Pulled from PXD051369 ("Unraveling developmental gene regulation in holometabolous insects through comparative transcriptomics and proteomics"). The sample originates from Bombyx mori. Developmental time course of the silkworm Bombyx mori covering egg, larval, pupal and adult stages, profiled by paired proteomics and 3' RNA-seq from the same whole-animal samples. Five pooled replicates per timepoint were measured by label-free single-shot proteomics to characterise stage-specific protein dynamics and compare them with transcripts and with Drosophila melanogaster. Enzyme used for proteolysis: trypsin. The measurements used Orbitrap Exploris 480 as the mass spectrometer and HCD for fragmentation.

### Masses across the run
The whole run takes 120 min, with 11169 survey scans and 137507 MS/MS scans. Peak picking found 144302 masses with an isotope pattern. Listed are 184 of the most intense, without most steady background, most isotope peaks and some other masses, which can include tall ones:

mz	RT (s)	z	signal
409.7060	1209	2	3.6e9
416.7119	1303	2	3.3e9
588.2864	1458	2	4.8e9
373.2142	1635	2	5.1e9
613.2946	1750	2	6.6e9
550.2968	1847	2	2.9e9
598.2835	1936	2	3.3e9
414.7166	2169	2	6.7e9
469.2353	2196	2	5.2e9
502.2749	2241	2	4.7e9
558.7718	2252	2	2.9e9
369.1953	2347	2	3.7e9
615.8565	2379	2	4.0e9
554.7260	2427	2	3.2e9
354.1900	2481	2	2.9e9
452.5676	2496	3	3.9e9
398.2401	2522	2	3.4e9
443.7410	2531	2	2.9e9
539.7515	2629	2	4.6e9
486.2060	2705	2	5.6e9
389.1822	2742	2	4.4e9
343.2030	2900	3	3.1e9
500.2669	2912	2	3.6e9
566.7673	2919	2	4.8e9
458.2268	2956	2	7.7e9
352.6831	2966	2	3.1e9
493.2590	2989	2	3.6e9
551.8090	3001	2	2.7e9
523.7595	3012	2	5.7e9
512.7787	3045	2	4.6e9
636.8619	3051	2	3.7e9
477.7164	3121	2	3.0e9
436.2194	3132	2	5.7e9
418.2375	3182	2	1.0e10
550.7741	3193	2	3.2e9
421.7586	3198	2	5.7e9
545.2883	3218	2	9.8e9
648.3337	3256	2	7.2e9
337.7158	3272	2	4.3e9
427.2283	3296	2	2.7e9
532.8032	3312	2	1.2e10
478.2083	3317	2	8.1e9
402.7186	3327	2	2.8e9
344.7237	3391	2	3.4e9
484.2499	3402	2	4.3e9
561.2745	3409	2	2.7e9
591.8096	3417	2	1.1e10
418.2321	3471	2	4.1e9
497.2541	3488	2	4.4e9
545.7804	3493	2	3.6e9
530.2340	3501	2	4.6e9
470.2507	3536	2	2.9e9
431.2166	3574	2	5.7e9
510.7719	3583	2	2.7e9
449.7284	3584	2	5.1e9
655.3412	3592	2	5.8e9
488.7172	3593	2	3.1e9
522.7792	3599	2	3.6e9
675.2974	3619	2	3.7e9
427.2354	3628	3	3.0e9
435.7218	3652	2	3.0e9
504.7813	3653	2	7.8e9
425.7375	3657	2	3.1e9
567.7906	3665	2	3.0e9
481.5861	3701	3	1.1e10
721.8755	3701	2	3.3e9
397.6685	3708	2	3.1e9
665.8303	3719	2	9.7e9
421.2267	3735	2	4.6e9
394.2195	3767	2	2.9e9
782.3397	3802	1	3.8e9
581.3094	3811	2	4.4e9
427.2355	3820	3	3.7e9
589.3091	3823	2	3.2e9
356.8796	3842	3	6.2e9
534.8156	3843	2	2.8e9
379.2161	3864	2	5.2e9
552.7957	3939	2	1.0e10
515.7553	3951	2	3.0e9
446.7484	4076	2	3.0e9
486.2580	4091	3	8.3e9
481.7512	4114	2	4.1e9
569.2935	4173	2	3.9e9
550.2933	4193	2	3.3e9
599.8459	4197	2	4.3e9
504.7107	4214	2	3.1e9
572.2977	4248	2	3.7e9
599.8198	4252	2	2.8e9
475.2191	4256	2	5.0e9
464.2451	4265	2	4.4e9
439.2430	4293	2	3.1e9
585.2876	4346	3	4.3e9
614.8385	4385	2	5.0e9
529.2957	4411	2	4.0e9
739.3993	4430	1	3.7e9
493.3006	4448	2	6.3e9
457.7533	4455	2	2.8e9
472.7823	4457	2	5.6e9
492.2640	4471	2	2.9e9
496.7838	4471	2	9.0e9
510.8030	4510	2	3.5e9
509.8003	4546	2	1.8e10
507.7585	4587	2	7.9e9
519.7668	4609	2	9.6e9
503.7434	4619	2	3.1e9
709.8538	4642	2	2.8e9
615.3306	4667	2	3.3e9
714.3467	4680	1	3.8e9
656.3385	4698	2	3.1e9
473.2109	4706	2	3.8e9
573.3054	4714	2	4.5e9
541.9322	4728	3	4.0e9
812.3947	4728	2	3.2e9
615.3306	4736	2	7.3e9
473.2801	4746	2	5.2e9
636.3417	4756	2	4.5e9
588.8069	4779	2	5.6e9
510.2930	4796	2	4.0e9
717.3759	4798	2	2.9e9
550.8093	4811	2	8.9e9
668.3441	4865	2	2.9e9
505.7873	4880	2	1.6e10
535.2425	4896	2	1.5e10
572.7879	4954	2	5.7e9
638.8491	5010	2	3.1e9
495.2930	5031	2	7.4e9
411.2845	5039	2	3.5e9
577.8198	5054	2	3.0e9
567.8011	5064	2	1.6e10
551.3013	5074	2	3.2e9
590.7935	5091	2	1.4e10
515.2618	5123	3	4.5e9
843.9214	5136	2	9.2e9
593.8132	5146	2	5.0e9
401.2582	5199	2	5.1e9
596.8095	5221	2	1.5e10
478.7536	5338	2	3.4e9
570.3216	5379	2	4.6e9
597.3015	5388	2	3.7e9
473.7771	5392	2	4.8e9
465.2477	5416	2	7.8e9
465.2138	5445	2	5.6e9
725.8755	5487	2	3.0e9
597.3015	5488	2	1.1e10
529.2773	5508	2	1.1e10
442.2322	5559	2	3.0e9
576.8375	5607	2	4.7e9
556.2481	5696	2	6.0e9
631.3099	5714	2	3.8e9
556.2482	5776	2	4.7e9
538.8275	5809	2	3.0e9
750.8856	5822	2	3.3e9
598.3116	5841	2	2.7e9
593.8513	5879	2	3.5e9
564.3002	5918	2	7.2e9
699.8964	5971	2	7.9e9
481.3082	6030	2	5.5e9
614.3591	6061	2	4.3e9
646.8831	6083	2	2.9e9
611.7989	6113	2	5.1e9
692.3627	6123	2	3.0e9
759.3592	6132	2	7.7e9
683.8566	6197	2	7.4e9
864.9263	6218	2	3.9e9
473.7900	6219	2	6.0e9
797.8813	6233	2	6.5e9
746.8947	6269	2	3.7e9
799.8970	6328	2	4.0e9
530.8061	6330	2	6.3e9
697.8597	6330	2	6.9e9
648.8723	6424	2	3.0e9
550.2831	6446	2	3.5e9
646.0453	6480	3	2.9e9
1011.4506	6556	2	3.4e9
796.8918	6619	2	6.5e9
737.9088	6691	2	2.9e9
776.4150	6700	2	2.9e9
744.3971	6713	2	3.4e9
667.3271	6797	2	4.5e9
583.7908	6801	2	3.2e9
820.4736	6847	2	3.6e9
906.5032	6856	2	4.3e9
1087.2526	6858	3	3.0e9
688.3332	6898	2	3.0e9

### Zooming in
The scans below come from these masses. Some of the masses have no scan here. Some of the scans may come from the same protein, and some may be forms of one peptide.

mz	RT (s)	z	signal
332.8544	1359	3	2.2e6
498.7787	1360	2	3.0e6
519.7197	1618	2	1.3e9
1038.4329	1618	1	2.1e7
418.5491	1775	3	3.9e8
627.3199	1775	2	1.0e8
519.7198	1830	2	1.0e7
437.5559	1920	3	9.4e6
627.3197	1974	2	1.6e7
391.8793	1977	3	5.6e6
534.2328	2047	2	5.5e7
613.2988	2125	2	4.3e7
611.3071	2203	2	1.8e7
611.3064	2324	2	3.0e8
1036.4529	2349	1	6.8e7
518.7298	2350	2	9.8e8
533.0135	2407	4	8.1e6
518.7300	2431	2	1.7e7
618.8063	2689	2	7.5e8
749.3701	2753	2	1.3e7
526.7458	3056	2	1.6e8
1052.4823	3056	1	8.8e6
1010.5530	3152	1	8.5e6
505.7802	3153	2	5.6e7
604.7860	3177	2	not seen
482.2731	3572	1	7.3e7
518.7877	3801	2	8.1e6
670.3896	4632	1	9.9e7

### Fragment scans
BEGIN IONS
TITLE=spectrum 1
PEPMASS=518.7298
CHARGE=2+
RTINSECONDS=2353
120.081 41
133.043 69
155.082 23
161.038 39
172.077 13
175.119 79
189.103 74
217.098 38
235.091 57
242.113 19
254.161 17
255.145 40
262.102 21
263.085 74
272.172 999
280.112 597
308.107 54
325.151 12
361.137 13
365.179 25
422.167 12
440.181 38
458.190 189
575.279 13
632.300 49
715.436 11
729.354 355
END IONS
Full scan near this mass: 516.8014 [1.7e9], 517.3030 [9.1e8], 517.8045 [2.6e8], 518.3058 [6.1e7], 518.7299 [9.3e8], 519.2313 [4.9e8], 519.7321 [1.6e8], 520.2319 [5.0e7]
Labelled peaks: 120.08 is imm F; 133.04 is a1; 155.08 is int PG; 175.12 is y1; 242.11 is int PGS; 254.16 is y2-H2O; 255.15 is y2-NH3; 272.17 is y2; 280.11 is a2; 308.11 is b2; 361.14 is int GSTD; 365.18 is y7++; 458.19 is int PGSTD; 575.28 is y5; 632.30 is y6; 729.35 is y7
Putative IDs: {"C[+57.0215]FPGSTDPR": "high"}

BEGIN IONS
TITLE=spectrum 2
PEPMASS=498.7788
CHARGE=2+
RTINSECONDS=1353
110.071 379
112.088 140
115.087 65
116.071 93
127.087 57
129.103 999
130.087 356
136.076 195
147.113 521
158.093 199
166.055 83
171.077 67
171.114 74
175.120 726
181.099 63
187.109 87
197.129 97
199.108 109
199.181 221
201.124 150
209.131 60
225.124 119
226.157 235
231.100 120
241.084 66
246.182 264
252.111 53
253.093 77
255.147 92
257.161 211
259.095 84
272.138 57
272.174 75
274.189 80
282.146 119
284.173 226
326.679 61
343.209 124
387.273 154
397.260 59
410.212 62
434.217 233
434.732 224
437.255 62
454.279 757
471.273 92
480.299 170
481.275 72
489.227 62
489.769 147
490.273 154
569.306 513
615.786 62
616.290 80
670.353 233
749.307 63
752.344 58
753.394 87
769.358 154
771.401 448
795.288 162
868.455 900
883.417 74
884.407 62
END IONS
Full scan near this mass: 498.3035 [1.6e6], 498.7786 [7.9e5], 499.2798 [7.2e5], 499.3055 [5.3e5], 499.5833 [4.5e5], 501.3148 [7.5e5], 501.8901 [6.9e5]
Labelled peaks: 112.09 is imm R-NH3; 158.09 is y1-NH3; 175.12 is y1; 209.13 is b2-NH3; 226.16 is b2; 255.15 is y2-NH3; 272.17 is y2; 326.68 is y6-H2O++; 343.21 is y3; 434.73 is y8++; 489.77 is p-H2O++; 490.27 is p-H2O++ M+1; 569.31 is y5; 670.35 is y6; 753.39 is y7-H2O; 771.40 is y7; 868.46 is y8
Putative IDs: {"KPTTPEAPR": "high"}

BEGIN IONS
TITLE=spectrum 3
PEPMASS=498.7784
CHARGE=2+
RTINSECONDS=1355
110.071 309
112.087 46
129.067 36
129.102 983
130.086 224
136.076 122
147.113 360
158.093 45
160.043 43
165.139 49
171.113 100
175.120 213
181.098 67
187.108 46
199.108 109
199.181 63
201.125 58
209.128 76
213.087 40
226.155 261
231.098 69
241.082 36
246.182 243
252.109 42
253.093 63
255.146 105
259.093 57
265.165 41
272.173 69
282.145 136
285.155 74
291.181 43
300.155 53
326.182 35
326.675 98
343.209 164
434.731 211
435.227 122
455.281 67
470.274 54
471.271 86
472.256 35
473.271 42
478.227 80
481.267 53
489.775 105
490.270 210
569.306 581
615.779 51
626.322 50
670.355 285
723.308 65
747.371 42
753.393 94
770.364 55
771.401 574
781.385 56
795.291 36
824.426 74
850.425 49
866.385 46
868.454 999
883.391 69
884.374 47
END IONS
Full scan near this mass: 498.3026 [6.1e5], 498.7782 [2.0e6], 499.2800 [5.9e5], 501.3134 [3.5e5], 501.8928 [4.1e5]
Same precursor as scan 2 and at about the same time. Shared peaks include that scan's y1, y2, y3, y5, y6, y7, y8 and y8++.
Labelled peaks: 112.09 is imm R-NH3; 158.09 is y1-NH3; 171.11 is int PT-CO; 175.12 is y1; 181.10 is int PT-H2O; 199.11 is int PT; 209.13 is b2-NH3; 226.16 is b2; 255.15 is y2-NH3; 272.17 is y2; 282.15 is int PTT-H2O; 285.16 is y5++; 300.16 is int PTT; 326.18 is y3-NH3; 326.68 is y6-H2O++; 343.21 is y3; 434.73 is y8++; 472.26 is y4; 489.78 is p-H2O++; 490.27 is p-NH3++; 569.31 is y5; 670.36 is y6; 753.39 is y7-H2O; 771.40 is y7; 868.45 is y8
Putative IDs: {"KPTTPEAPR": "high"}

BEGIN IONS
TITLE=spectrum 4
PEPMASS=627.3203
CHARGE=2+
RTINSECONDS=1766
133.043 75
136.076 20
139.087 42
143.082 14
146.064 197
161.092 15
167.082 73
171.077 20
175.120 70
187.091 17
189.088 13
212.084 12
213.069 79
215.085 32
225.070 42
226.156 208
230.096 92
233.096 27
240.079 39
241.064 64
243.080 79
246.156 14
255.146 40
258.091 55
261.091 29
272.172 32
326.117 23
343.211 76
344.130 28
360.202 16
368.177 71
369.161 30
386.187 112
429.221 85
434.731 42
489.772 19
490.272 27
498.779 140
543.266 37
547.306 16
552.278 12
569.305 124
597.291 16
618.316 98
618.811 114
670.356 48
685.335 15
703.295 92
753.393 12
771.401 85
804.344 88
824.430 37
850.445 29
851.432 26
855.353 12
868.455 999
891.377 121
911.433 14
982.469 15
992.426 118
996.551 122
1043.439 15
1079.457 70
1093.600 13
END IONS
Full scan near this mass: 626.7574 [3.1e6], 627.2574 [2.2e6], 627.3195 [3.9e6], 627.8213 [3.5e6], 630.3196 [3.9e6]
Compared with scan 2, the neutral mass is about 257.08 Da heavier. The peaks in common include scan 2's y1, y2, y3, y5, y6, y7, y8 and y8++.
Labelled peaks: 133.04 is a1; 175.12 is y1; 226.16 is int PK; 230.10 is a2; 240.08 is b2-H2O; 255.15 is y2-NH3; 258.09 is b2; 272.17 is y2; 343.21 is y3; 368.18 is b3-H2O; 369.16 is b3-NH3; 386.19 is b3; 434.73 is y8++; 489.77 is y9-H2O++; 498.78 is y9++; 547.31 is y10++; 552.28 is y5-NH3; 569.31 is y5; 597.29 is int PTTPEA; 618.32 is p-H2O++; 618.81 is p-NH3++; 670.36 is y6; 685.34 is b6; 753.39 is y7-H2O; 771.40 is y7; 850.45 is y8-H2O; 851.43 is y8-NH3; 868.46 is y8; 911.43 is b8; 982.47 is b9; 996.55 is y9; 1093.60 is y10
Putative IDs: {"C[+57.0215]PKPTTPEAPR": "high"}

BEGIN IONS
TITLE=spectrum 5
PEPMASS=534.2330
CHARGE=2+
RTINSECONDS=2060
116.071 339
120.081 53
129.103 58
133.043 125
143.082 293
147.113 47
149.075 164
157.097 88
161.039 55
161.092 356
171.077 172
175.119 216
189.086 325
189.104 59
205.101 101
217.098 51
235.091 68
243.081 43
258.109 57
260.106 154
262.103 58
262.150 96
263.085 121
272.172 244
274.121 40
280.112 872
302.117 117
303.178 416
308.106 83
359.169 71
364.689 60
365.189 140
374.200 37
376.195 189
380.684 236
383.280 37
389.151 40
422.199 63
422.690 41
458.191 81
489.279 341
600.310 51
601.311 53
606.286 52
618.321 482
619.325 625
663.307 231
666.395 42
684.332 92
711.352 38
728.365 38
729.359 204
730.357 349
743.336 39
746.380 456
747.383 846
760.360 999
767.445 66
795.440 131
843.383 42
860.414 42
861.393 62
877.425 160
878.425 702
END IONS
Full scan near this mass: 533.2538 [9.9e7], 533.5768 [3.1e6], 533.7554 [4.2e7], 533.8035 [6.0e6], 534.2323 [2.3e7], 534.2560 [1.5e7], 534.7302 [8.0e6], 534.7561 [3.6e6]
Labelled peaks: 120.08 is imm F; 133.04 is a1; 175.12 is y1; 280.11 is a2; 303.18 is y2; 308.11 is b2; 380.68 is y7++; 458.19 is int PGSTD; 606.29 is y5; 663.31 is y6; 743.34 is y7-NH3; 760.36 is y7
Putative IDs: {"C[+57.0215]FPGSTDQR": "high"}
Looks chimeric with: STMQELNSR [z=2] - 189.09 is b2; 262.15 is y2; 376.20 is y3; 489.28 is y4; 618.32 is y5; 746.38 is y6; 877.43 is y7

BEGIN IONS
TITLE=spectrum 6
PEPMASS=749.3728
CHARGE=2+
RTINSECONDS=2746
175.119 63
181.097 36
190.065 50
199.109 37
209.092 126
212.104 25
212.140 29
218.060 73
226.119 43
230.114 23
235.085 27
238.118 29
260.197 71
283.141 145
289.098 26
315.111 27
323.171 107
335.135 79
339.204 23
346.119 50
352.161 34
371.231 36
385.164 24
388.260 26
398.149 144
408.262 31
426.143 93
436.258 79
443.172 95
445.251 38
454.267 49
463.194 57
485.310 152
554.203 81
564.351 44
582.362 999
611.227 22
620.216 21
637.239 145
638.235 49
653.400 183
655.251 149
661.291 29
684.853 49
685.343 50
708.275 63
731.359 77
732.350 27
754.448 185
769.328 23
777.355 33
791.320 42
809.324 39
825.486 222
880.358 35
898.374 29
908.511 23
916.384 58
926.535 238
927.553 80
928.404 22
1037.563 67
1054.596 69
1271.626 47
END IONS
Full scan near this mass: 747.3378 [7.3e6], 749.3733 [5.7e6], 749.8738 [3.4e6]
Labelled peaks: 190.07 is int GC[+57.0215]-CO; 199.11 is a2; 209.09 is b2-H2O; 212.10 is int QT-H2O; 218.06 is int GC[+57.0215]; 226.12 is int PQ; 230.11 is int QT; 260.20 is y2; 289.10 is int C[+57.0215]Q; 315.11 is int PGC[+57.0215]; 323.17 is int PPQ; 339.20 is int PQI; 346.12 is int GC[+57.0215]Q; 371.23 is y3-NH3; 388.26 is y3; 426.14 is b4-H2O; 436.26 is int PPQI; 443.17 is int PGC[+57.0215]Q; 485.31 is y4; 554.20 is b5-H2O; 582.36 is y5; 653.40 is y6; 655.25 is b6-H2O; 684.85 is y13++; 754.45 is y7; 825.49 is y8; 898.37 is b9-H2O; 916.38 is b9; 926.54 is y9; 1037.56 is y10-NH3; 1054.60 is y10
Putative IDs: {"EPGC[+57.0215]QTATAPPQIK": "high"}

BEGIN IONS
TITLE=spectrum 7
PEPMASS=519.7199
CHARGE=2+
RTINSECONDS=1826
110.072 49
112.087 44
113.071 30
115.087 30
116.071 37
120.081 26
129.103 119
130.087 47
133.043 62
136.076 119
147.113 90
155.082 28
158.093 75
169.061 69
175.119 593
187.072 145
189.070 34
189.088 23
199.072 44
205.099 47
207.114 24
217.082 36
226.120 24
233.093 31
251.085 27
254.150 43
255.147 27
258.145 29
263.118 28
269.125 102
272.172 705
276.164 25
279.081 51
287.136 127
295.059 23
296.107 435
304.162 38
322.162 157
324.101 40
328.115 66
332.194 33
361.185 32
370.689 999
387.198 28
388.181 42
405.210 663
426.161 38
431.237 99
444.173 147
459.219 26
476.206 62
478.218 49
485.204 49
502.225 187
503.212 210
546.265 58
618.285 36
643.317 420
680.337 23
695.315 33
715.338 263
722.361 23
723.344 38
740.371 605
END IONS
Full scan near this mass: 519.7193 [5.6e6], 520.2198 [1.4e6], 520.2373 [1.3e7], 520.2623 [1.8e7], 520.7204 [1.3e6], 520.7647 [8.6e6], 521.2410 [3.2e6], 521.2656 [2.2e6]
Labelled peaks: 112.09 is imm R-NH3; 133.04 is a1; 136.08 is imm Y; 158.09 is y1-NH3; 175.12 is y1; 255.15 is y2-NH3; 272.17 is y2; 296.11 is a2; 324.10 is b2; 387.20 is y3; 444.17 is int PGSSD; 618.29 is y6; 715.34 is y7
Putative IDs: {"C[+57.0215]YPGSSDPR": "high"}
Looks chimeric with: EGIPPDQQR [z=2] - 187.07 is b2; 431.24 is y3; 546.27 is y4; 643.32 is y5; 740.37 is y6

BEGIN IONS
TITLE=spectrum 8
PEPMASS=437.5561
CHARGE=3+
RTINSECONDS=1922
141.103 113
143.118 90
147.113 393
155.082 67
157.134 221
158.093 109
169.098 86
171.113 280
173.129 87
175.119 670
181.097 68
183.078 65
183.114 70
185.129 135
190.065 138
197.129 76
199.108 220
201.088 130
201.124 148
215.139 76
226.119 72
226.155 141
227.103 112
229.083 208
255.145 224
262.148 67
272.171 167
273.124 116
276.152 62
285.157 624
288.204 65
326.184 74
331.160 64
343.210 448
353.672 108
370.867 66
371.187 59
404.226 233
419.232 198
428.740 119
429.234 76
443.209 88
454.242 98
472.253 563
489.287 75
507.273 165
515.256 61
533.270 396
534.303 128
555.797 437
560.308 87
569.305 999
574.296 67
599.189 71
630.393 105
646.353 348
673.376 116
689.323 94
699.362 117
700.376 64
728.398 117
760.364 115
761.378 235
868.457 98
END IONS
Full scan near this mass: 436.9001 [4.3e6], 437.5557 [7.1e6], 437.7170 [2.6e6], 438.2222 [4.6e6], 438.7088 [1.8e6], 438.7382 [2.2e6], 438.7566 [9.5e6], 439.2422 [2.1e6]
Labelled peaks: 158.09 is y1-NH3; 175.12 is y1; 255.15 is y2-NH3; 272.17 is y2; 276.15 is y5-H2O++; 285.16 is y5++; 326.18 is y3-NH3; 343.21 is y3; 443.21 is b3; 454.24 is y4-H2O; 472.25 is y4; 569.31 is y5; 868.46 is y8
Putative IDs: {"C[+57.0215]PK[+57.0215]PTTPEAPR": "low", "[+57.0215]-C[+57.0215]PKPTTPEAPR": "very low"}
Localization is not certain.

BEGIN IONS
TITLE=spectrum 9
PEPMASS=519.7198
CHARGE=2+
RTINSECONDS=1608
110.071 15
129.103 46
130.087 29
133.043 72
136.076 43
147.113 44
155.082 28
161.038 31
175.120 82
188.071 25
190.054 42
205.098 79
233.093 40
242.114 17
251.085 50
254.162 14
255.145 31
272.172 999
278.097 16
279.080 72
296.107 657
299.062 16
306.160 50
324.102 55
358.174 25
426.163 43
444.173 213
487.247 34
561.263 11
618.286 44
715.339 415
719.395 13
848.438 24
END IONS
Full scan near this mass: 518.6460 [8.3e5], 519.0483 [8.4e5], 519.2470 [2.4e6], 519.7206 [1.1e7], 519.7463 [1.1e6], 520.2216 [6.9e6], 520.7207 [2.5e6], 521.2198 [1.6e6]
Same precursor as scan 7, but 4 min earlier. Recurring here: scan 7's b2, y1, y2, y6 and y7.
Labelled peaks: 133.04 is a1; 136.08 is imm Y; 155.08 is int PG; 175.12 is y1; 242.11 is int PGS; 254.16 is y2-H2O; 255.15 is y2-NH3; 272.17 is y2; 296.11 is a2; 324.10 is b2; 358.17 is y7++; 444.17 is int PGSSD; 561.26 is y5; 618.29 is y6; 715.34 is y7
Putative IDs: {"C[+57.0215]YPGSSDPR": "high"}

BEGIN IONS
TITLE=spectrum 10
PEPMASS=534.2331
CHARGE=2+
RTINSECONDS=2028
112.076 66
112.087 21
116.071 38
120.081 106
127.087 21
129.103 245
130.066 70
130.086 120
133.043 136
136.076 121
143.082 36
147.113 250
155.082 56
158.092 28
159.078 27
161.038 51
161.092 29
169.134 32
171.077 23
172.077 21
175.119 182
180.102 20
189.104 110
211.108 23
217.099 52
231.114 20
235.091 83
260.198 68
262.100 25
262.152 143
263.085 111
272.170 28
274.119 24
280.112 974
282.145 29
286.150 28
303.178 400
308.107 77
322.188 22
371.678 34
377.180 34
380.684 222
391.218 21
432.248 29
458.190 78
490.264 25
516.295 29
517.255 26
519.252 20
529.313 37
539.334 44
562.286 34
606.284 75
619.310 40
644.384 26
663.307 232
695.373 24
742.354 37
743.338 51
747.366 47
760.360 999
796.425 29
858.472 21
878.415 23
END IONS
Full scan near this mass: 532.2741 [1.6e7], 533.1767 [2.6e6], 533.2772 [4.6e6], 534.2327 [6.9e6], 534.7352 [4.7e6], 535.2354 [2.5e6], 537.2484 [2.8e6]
The same precursor as scan 5. Shared peaks include scan 5's b2, y1, y2, y5, y6, y7 and y7++.
Labelled peaks: 112.09 is imm R-NH3; 120.08 is imm F; 127.09 is int PG-CO; 133.04 is a1; 155.08 is int PG; 158.09 is y1-NH3; 175.12 is y1; 280.11 is a2; 286.15 is y2-NH3; 303.18 is y2; 308.11 is b2; 371.68 is y7-H2O++; 380.68 is y7++; 458.19 is int PGSTD; 519.25 is y4; 606.28 is y5; 663.31 is y6; 742.35 is y7-H2O; 743.34 is y7-NH3; 760.36 is y7
Putative IDs: {"C[+57.0215]FPGSTDQR": "high"}

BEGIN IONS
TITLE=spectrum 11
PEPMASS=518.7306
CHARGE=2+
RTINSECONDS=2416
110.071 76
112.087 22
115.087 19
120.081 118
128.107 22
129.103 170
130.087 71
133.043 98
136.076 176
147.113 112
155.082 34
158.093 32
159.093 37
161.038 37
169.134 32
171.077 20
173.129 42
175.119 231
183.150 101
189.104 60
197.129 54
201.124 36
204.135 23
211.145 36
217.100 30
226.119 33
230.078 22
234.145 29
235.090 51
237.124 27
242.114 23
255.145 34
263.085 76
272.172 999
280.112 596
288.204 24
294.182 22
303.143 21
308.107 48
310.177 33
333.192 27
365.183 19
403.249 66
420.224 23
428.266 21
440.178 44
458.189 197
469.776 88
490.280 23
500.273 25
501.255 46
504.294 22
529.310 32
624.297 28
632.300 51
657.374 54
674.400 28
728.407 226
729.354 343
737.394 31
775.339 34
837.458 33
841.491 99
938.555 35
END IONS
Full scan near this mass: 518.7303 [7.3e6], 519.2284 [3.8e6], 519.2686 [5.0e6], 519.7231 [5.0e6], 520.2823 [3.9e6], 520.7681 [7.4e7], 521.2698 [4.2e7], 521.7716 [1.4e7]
The same precursor as scan 1. Shared peaks include scan 1's b2, y1, y2, y6, y7 and y7++.
Labelled peaks: 112.09 is imm R-NH3; 120.08 is imm F; 133.04 is a1; 155.08 is int PG; 158.09 is y1-NH3; 175.12 is y1; 242.11 is int PGS; 255.15 is y2-NH3; 272.17 is y2; 280.11 is a2; 308.11 is b2; 365.18 is y7++; 458.19 is int PGSTD; 632.30 is y6; 729.35 is y7
Putative IDs: {"C[+57.0215]FPGSTDPR": "fairly high"}

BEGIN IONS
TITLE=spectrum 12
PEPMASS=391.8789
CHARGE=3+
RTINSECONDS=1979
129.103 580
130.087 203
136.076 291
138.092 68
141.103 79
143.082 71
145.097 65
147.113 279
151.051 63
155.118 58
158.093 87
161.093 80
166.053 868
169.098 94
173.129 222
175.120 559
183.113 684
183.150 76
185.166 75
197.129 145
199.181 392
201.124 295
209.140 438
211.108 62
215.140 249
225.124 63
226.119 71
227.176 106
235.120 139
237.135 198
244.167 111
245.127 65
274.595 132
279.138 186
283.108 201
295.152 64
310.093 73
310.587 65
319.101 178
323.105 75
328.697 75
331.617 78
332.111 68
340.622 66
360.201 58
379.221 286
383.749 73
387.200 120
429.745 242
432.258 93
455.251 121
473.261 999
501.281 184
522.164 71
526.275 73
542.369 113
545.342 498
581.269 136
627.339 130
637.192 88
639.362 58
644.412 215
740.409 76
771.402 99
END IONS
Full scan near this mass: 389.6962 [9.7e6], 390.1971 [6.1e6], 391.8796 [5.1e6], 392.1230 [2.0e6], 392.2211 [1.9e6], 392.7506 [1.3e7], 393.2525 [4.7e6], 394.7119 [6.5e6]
Labelled peaks: 158.09 is y1-NH3; 175.12 is y1; 201.12 is a2; 211.11 is b2-H2O; 328.70 is y5++; 379.22 is y6++; 387.20 is y3; 429.75 is y7++; 473.26 is y8++; 526.28 is y4-NH3; 639.36 is y5-NH3; 740.41 is y6-NH3
Putative IDs: {"EVSTTIRPDR": "high"}

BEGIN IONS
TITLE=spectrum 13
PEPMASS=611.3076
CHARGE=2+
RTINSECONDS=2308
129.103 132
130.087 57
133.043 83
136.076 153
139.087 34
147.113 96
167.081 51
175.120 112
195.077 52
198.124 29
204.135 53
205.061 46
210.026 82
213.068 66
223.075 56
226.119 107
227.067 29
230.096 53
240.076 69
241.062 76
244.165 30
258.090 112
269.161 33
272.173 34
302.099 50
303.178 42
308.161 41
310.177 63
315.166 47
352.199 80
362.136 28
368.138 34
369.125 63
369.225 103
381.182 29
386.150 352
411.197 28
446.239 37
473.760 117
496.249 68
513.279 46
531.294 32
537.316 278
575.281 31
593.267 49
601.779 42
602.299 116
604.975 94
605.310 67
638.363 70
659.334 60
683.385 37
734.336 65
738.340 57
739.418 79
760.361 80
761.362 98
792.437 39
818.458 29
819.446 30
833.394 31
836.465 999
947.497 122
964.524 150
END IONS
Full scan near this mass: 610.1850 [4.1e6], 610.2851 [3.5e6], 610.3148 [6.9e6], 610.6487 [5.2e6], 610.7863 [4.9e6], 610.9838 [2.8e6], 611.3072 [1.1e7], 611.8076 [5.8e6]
Labelled peaks: 133.04 is a1; 175.12 is y1; 198.12 is int PQ-CO; 226.12 is int PQ; 230.10 is a2; 258.09 is b2; 269.16 is y5++; 272.17 is y2; 352.20 is y3-NH3; 368.14 is b3-H2O; 369.13 is b3-NH3; 369.23 is y3; 386.15 is b3; 473.76 is y9-H2O++; 531.29 is y10++; 537.32 is y5; 602.30 is p-H2O++; 638.36 is y6; 739.42 is y7; 818.46 is y8-H2O; 836.47 is y8; 947.50 is y9-NH3; 964.52 is y9
Putative IDs: {"C[+57.0215]PQPTTPAPPR": "high"}

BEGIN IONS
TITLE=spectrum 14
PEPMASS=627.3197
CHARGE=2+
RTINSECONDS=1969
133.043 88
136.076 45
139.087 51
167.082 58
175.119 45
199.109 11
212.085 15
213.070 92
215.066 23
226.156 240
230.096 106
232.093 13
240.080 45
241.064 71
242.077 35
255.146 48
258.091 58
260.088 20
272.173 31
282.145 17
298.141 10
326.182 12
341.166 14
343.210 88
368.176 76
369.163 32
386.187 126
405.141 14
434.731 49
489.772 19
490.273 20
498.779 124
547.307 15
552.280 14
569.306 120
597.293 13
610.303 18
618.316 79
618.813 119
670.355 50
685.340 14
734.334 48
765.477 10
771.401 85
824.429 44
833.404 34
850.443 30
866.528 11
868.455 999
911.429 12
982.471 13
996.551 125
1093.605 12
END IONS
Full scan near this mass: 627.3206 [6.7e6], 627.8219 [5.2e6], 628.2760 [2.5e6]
Same precursor as scan 4, but 3 min later. The peaks in common include scan 4's y6, y7, y8, y8++, y9, y9++, y10 and y10++.
Labelled peaks: 133.04 is a1; 175.12 is y1; 199.11 is int PT; 226.16 is int PK; 230.10 is a2; 240.08 is b2-H2O; 255.15 is y2-NH3; 258.09 is b2; 272.17 is y2; 298.14 is int PEA; 326.18 is y3-NH3; 343.21 is y3; 368.18 is b3-H2O; 369.16 is b3-NH3; 386.19 is b3; 434.73 is y8++; 489.77 is y9-H2O++; 490.27 is y9-H2O++ M+1; 498.78 is y9++; 547.31 is y10++; 552.28 is y5-NH3; 569.31 is y5; 597.29 is int PTTPEA; 618.32 is p-H2O++; 618.81 is p-NH3++; 670.36 is y6; 685.34 is b6; 771.40 is y7; 850.44 is y8-H2O; 868.46 is y8; 911.43 is b8; 982.47 is b9; 996.55 is y9; 1093.61 is y10
Putative IDs: {"C[+57.0215]PKPTTPEAPR": "high"}

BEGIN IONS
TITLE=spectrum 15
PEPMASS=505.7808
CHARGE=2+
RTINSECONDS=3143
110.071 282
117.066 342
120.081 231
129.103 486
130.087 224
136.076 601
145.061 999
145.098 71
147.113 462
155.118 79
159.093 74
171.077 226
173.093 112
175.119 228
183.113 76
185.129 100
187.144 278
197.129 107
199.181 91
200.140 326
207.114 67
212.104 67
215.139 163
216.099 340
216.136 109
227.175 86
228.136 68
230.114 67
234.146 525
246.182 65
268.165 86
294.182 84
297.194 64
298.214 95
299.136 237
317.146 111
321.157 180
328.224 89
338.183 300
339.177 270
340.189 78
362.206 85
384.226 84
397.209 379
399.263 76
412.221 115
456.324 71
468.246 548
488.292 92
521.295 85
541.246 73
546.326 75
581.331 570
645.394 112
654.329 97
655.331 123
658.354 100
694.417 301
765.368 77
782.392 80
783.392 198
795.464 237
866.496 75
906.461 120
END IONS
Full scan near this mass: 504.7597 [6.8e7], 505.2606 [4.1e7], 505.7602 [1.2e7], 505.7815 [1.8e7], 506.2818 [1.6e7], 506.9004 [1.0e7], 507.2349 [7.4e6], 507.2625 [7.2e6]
Labelled peaks: 117.07 is a2; 129.10 is y1-H2O; 130.09 is y1-NH3; 136.08 is imm Y; 145.06 is b2; 145.10 is int AT-CO; 147.11 is y1; 173.09 is int AT; 185.13 is int IA; 187.14 is int TL-CO; 197.13 is int TL-H2O; 199.18 is int LI-CO; 212.10 is int GAT-H2O; 215.14 is int TL; 216.10 is b3; 216.14 is y2-H2O; 227.18 is int LI; 230.11 is int GAT; 234.15 is y2; 298.21 is int LIA; 299.14 is b4-H2O; 317.15 is b4; 328.22 is int TLI; 397.21 is y3; 399.26 is int ATLI; 412.22 is b5-H2O; 468.25 is y4; 581.33 is y5; 694.42 is y6; 795.46 is y7; 866.50 is y8
Putative IDs: {"SGATLIAYSK": "high"}

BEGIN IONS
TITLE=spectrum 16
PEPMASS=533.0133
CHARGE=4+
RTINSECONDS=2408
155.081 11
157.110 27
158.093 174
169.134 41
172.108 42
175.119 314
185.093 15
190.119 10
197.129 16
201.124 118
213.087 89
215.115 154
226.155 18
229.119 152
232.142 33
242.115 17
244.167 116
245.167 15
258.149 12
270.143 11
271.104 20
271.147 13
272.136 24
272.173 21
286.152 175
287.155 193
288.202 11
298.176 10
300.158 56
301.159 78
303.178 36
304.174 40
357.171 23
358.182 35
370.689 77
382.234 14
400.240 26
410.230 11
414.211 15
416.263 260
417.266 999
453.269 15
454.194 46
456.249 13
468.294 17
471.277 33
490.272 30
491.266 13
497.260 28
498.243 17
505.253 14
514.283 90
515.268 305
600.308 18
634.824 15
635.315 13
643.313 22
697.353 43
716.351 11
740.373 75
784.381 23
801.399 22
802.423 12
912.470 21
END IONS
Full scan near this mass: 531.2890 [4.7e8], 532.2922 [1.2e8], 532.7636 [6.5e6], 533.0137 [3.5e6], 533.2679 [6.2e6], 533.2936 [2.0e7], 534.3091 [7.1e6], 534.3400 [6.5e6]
Labelled peaks: 226.16 is y2-H2O; 244.17 is y2; 357.17 is b6++; 456.25 is y4; 600.31 is y6; 634.82 is b11++; 697.35 is y7; 716.35 is b12++; 784.38 is b7; 912.47 is b8
Putative IDs: {"C[+57.0215]PRPTTAKPVC[+57.0215]YPGSPDPK picked at isotope +1": "fairly high"}

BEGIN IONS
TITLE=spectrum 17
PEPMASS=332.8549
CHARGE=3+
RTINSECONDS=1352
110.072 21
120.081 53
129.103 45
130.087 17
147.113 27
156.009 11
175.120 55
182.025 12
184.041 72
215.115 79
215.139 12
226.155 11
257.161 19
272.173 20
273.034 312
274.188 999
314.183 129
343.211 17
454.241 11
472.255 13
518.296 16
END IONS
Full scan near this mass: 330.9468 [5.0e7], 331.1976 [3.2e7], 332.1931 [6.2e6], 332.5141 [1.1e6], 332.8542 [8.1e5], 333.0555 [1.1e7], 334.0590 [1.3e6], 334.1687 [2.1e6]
The same neutral mass as scan 2, at another charge and at about the same time. Recurring here: scan 2's b2, y1, y2 and y3.
Labelled peaks: 175.12 is y1; 226.16 is b2; 272.17 is y2; 343.21 is y3; 454.24 is y4-H2O; 472.26 is y4
Putative IDs: {"KPTTPEAPR": "fairly high"}

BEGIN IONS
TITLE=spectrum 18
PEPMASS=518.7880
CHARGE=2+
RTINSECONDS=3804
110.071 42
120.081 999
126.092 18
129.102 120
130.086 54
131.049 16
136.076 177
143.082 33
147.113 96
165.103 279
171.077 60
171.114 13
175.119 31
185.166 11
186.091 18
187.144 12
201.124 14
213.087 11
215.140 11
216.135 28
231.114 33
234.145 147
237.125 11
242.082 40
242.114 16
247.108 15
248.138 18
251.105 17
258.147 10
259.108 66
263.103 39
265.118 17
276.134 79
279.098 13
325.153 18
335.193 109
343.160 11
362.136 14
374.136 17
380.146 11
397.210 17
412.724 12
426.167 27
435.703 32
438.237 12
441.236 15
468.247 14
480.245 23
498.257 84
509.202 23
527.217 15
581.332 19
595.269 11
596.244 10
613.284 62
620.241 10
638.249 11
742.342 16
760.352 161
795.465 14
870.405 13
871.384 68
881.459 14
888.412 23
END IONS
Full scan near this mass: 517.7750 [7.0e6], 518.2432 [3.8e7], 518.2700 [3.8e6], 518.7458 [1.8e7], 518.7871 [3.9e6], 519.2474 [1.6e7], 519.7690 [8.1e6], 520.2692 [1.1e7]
Compared with scan 15, this peptide measures about 26.01 Da heavier. Recurring here: scan 15's y1, y2, y3, y4, y5 and y7. Shifted by that mass: scan 15's b2 to 171.08, b3 to 242.11, b4 to 343.16.
Labelled peaks: 129.10 is y1-H2O; 130.09 is y1-NH3; 136.08 is imm Y; 143.08 is a2; 147.11 is y1; 171.08 is b2; 216.14 is y2-H2O; 234.15 is y2; 242.11 is b3; 325.15 is b4-H2O; 343.16 is b4; 397.21 is y3; 438.24 is b5-H2O; 468.25 is y4; 581.33 is y5; 795.47 is y7
Putative IDs: {"[+26.0157]-SGATLIAYSK": "fairly high"}

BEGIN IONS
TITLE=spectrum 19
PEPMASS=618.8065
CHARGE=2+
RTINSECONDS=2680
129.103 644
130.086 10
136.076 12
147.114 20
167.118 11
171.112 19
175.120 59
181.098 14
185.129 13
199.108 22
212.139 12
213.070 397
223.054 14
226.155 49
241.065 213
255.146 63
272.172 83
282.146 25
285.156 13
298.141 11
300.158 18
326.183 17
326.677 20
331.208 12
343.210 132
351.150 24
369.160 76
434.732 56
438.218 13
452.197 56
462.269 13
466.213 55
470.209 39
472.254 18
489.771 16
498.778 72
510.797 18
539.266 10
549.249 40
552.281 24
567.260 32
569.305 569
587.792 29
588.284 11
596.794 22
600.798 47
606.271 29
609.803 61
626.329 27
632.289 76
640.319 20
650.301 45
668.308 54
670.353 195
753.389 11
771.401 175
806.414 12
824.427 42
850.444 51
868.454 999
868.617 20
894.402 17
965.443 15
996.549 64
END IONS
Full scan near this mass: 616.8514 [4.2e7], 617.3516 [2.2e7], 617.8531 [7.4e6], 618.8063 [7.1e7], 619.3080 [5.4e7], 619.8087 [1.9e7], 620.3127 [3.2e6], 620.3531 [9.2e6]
Against scan 14, the neutral mass is about 17.03 Da lighter. The peaks in common include scan 14's y3, y5, y6, y7, y8, y8++, y9 and y9++. Moved by the same mass: that scan's b2 to 241.07, b3 to 369.16, b6 to 668.31, b8 to 894.40, b9 to 965.44.
Labelled peaks: 171.11 is int PT-CO; 175.12 is y1; 181.10 is int PT-H2O; 199.11 is int PT; 213.07 is a2; 223.05 is b2-H2O; 226.16 is int PK; 241.07 is b2; 255.15 is y2-NH3; 272.17 is y2; 282.15 is int PTT-H2O; 285.16 is y5++; 298.14 is int PEA; 300.16 is int PTT; 326.18 is y3-NH3; 326.68 is y6-H2O++; 343.21 is y3; 351.15 is b3-H2O; 369.16 is b3; 434.73 is y8++; 438.22 is a4; 466.21 is b4; 472.25 is y4; 489.77 is y9-H2O++; 498.78 is y9++; 539.27 is a5; 549.25 is b5-H2O; 552.28 is y5-NH3; 567.26 is b5; 569.31 is y5; 609.80 is p-H2O++; 650.30 is b6-H2O; 668.31 is b6; 670.35 is y6; 753.39 is y7-H2O; 771.40 is y7; 850.44 is y8-H2O; 868.45 is y8; 894.40 is b8; 965.44 is b9; 996.55 is y9
Putative IDs: {"C[+39.9949]PKPTTPEAPR": "medium"}

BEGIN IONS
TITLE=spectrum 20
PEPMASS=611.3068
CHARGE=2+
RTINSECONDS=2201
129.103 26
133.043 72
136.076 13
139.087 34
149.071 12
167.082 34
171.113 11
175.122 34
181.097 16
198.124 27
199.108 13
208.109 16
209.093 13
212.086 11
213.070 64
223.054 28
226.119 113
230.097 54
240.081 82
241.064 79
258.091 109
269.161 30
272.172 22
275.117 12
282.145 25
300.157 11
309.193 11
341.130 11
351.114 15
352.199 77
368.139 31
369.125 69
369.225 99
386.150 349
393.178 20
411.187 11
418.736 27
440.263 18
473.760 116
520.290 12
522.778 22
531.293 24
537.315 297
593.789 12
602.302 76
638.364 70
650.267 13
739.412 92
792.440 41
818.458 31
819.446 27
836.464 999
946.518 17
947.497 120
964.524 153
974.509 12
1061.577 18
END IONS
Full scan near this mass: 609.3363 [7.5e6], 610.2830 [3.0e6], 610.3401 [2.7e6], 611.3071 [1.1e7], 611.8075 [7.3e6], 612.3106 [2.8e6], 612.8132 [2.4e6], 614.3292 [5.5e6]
The same precursor as scan 13, but 2 min earlier. The peaks in common include scan 13's y3, y5, y5++, y6, y7, y8, y9 and y10++.
Labelled peaks: 133.04 is a1; 171.11 is int PT-CO; 175.12 is y1; 181.10 is int PT-H2O; 198.12 is int PQ-CO; 199.11 is int PT; 226.12 is int PQ; 230.10 is a2; 240.08 is b2-H2O; 258.09 is b2; 269.16 is y5++; 272.17 is y2; 282.15 is int PTT-H2O; 300.16 is int PTT; 352.20 is y3-NH3; 368.14 is b3-H2O; 369.13 is b3-NH3; 369.23 is y3; 386.15 is b3; 418.74 is y8++; 440.26 is y4; 473.76 is y9-H2O++; 520.29 is y5-NH3; 522.78 is y10-NH3++; 531.29 is y10++; 537.32 is y5; 602.30 is p-H2O++; 638.36 is y6; 739.41 is y7; 818.46 is y8-H2O; 819.45 is y8-NH3; 836.46 is y8; 946.52 is y9-H2O; 947.50 is y9-NH3; 964.52 is y9; 1061.58 is y10
Putative IDs: {"C[+57.0215]PQPTTPAPPR": "high"}

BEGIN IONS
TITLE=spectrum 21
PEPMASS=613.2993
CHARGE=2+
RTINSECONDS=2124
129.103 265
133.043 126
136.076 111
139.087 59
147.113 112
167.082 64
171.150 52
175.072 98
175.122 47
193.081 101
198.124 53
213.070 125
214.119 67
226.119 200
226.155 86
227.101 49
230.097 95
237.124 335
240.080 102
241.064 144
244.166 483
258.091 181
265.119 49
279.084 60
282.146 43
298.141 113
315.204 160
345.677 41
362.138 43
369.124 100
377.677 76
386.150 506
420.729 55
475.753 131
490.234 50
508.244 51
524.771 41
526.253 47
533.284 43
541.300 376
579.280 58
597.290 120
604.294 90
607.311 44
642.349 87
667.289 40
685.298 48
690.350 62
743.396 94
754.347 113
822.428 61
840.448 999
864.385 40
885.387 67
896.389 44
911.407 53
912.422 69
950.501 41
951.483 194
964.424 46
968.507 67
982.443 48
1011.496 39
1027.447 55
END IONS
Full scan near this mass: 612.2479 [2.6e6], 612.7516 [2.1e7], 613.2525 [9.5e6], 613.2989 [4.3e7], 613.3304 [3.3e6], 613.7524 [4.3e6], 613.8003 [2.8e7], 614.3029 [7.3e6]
Labelled peaks: 129.10 is y1-H2O; 133.04 is a1; 147.11 is y1; 198.12 is int PQ-CO; 226.12 is int PQ; 226.16 is y2-H2O; 230.10 is a2; 240.08 is b2-H2O; 244.17 is y2; 258.09 is b2; 298.14 is int PEA; 315.20 is y3; 369.12 is b3-NH3; 386.15 is b3; 420.73 is y8++; 475.75 is y9-H2O++; 524.77 is y10-NH3++; 526.25 is int PTTPE; 533.28 is y10++; 541.30 is y5; 597.29 is int PTTPEA; 604.29 is p-H2O++; 642.35 is y6; 667.29 is b6-H2O; 685.30 is b6; 743.40 is y7; 840.45 is y8; 950.50 is y9-H2O; 951.48 is y9-NH3; 964.42 is b9-H2O; 968.51 is y9
Putative IDs: {"C[+57.0215]PQPTTPEAPK": "high"}

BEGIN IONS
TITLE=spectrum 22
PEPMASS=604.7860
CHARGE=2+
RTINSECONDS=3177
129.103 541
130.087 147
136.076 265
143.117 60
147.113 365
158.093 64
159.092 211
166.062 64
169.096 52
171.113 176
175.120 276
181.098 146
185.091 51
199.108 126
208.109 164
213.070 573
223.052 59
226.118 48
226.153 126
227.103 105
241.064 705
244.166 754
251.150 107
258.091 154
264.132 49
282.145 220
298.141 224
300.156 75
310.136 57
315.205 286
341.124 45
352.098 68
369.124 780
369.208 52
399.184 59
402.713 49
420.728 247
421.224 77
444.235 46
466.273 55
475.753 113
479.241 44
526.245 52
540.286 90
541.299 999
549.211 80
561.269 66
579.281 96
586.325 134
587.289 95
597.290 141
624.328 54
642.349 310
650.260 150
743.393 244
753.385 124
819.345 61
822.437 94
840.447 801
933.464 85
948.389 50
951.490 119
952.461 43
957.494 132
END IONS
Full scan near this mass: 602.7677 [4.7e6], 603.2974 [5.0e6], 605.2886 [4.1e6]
Compared with scan 21, the neutral mass is about 17.03 Da lighter. Recurring here: scan 21's y1, y2, y3, y5, y6, y7, y8 and y8++. Shifted by that mass: that scan's b2 to 241.06, b3 to 369.12.
Labelled peaks: 129.10 is y1-H2O; 130.09 is y1-NH3; 147.11 is y1; 169.10 is int AP; 171.11 is int PT-CO; 181.10 is int PT-H2O; 199.11 is int PT; 213.07 is a2; 223.05 is b2-H2O; 226.12 is int PQ; 226.15 is y2-H2O; 227.10 is int PE; 241.06 is b2; 244.17 is y2; 282.15 is int PTT-H2O; 298.14 is int PEA; 300.16 is int PTT; 315.21 is y3; 352.10 is b3-NH3; 369.12 is b3; 420.73 is y8++; 475.75 is y9-H2O++; 541.30 is y5; 549.21 is b5-H2O; 597.29 is int PTTPEA; 642.35 is y6; 650.26 is b6-H2O; 743.39 is y7; 822.44 is y8-H2O; 840.45 is y8; 951.49 is y9-NH3
Putative IDs: {"C[+39.9949]PQPTTPEAPK": "medium"}

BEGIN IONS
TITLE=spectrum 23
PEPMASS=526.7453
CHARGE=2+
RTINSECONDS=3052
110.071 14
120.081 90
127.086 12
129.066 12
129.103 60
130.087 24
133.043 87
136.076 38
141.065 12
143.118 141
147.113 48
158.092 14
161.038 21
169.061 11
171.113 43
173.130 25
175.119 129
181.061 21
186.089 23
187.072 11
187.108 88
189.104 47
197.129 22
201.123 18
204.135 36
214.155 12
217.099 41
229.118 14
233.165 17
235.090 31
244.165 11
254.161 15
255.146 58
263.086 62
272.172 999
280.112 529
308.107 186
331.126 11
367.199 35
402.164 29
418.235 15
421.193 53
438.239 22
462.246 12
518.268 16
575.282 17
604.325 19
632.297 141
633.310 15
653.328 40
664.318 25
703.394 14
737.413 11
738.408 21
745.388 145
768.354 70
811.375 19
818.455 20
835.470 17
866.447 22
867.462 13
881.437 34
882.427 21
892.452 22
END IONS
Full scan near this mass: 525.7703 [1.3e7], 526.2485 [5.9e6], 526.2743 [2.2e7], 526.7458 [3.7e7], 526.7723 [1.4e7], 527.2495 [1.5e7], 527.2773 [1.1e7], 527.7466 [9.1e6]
Labelled peaks: 120.08 is imm F; 133.04 is a1; 143.12 is int LG-CO; 158.09 is y1-NH3; 171.11 is int LG; 175.12 is y1; 254.16 is y2-H2O; 255.15 is y2-NH3; 272.17 is y2; 280.11 is a2; 308.11 is b2; 421.19 is b3; 575.28 is y5; 632.30 is y6; 745.39 is y7; 892.45 is y8
Putative IDs: {"C[+57.0215]FLGSTDPR": "high"}

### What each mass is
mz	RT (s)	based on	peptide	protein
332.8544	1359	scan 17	KPTTPEAPR	ZP domain-containing protein (A0A8R2R2X4)
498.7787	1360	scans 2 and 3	KPTTPEAPR	ZP domain-containing protein (A0A8R2R2X4)
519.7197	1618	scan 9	C[+57.0215]YPGSSDPR	ZP domain-containing protein (A0A8R2R2X4)
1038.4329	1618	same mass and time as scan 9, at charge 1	C[+57.0215]YPGSSDPR	ZP domain-containing protein (A0A8R2R2X4)
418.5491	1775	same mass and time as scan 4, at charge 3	C[+57.0215]PKPTTPEAPR	ZP domain-containing protein (A0A8R2R2X4)
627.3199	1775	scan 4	C[+57.0215]PKPTTPEAPR	ZP domain-containing protein (A0A8R2R2X4)
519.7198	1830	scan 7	C[+57.0215]YPGSSDPR	ZP domain-containing protein (A0A8R2R2X4)
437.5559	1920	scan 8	C[+57.0215]PK[+57.0215]PTTPEAPR (only a guess)	ZP domain-containing protein (A0A8R2R2X4), if the peptide is right
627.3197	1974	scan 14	C[+57.0215]PKPTTPEAPR	ZP domain-containing protein (A0A8R2R2X4)
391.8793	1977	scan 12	EVSTTIRPDR	ZP domain-containing protein (A0A8R2R2X4)
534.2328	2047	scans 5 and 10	C[+57.0215]FPGSTDQR	ZP domain-containing protein (A0A8R2R2X4)
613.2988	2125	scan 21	C[+57.0215]PQPTTPEAPK	ZP domain-containing protein (A0A8R2R2X4)
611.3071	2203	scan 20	C[+57.0215]PQPTTPAPPR	ZP domain-containing protein (A0A8R2R2X4)
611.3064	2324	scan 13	C[+57.0215]PQPTTPAPPR	ZP domain-containing protein (A0A8R2R2X4)
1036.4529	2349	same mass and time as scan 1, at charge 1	C[+57.0215]FPGSTDPR	ZP domain-containing protein (A0A8R2R2X4)
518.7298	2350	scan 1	C[+57.0215]FPGSTDPR	ZP domain-containing protein (A0A8R2R2X4)
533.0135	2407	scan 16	C[+57.0215]PRPTTAKPVC[+57.0215]YPGSPDPK picked at isotope +1	ZP domain-containing protein (A0A8R2R2X4)
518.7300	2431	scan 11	C[+57.0215]FPGSTDPR	ZP domain-containing protein (A0A8R2R2X4)
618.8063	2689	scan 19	C[+39.9949]PKPTTPEAPR (uncertain)	ZP domain-containing protein (A0A8R2R2X4), if the peptide is right
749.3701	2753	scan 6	EPGC[+57.0215]QTATAPPQIK	ZP domain-containing protein (A0A8R2R2X4)
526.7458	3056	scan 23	C[+57.0215]FLGSTDPR	ZP domain-containing protein (A0A8R2R2X4)
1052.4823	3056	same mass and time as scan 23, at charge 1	C[+57.0215]FLGSTDPR	ZP domain-containing protein (A0A8R2R2X4)
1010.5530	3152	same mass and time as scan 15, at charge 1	SGATLIAYSK	ZP domain-containing protein (A0A8R2R2X4)
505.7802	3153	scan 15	SGATLIAYSK	ZP domain-containing protein (A0A8R2R2X4)
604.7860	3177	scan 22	C[+39.9949]PQPTTPEAPK (uncertain)	ZP domain-containing protein (A0A8R2R2X4), if the peptide is right
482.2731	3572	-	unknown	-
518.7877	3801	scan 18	[+26.0157]-SGATLIAYSK	ZP domain-containing protein (A0A8R2R2X4)
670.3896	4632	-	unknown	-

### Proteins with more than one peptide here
- Scans 1, 2, 3, 4, 5, 6, 7, 9, 10, 11, 12, 13, 14, 15, 16, 17, 18, 20, 21 and 23: 12 peptides of ZP domain-containing protein (A0A8R2R2X4). These scans cover residues 315-324, 359-368, 375-388, 418-457, 609-617 and 678-716 of its 3895 residues. Scans 8, 19 and 22 may belong here too.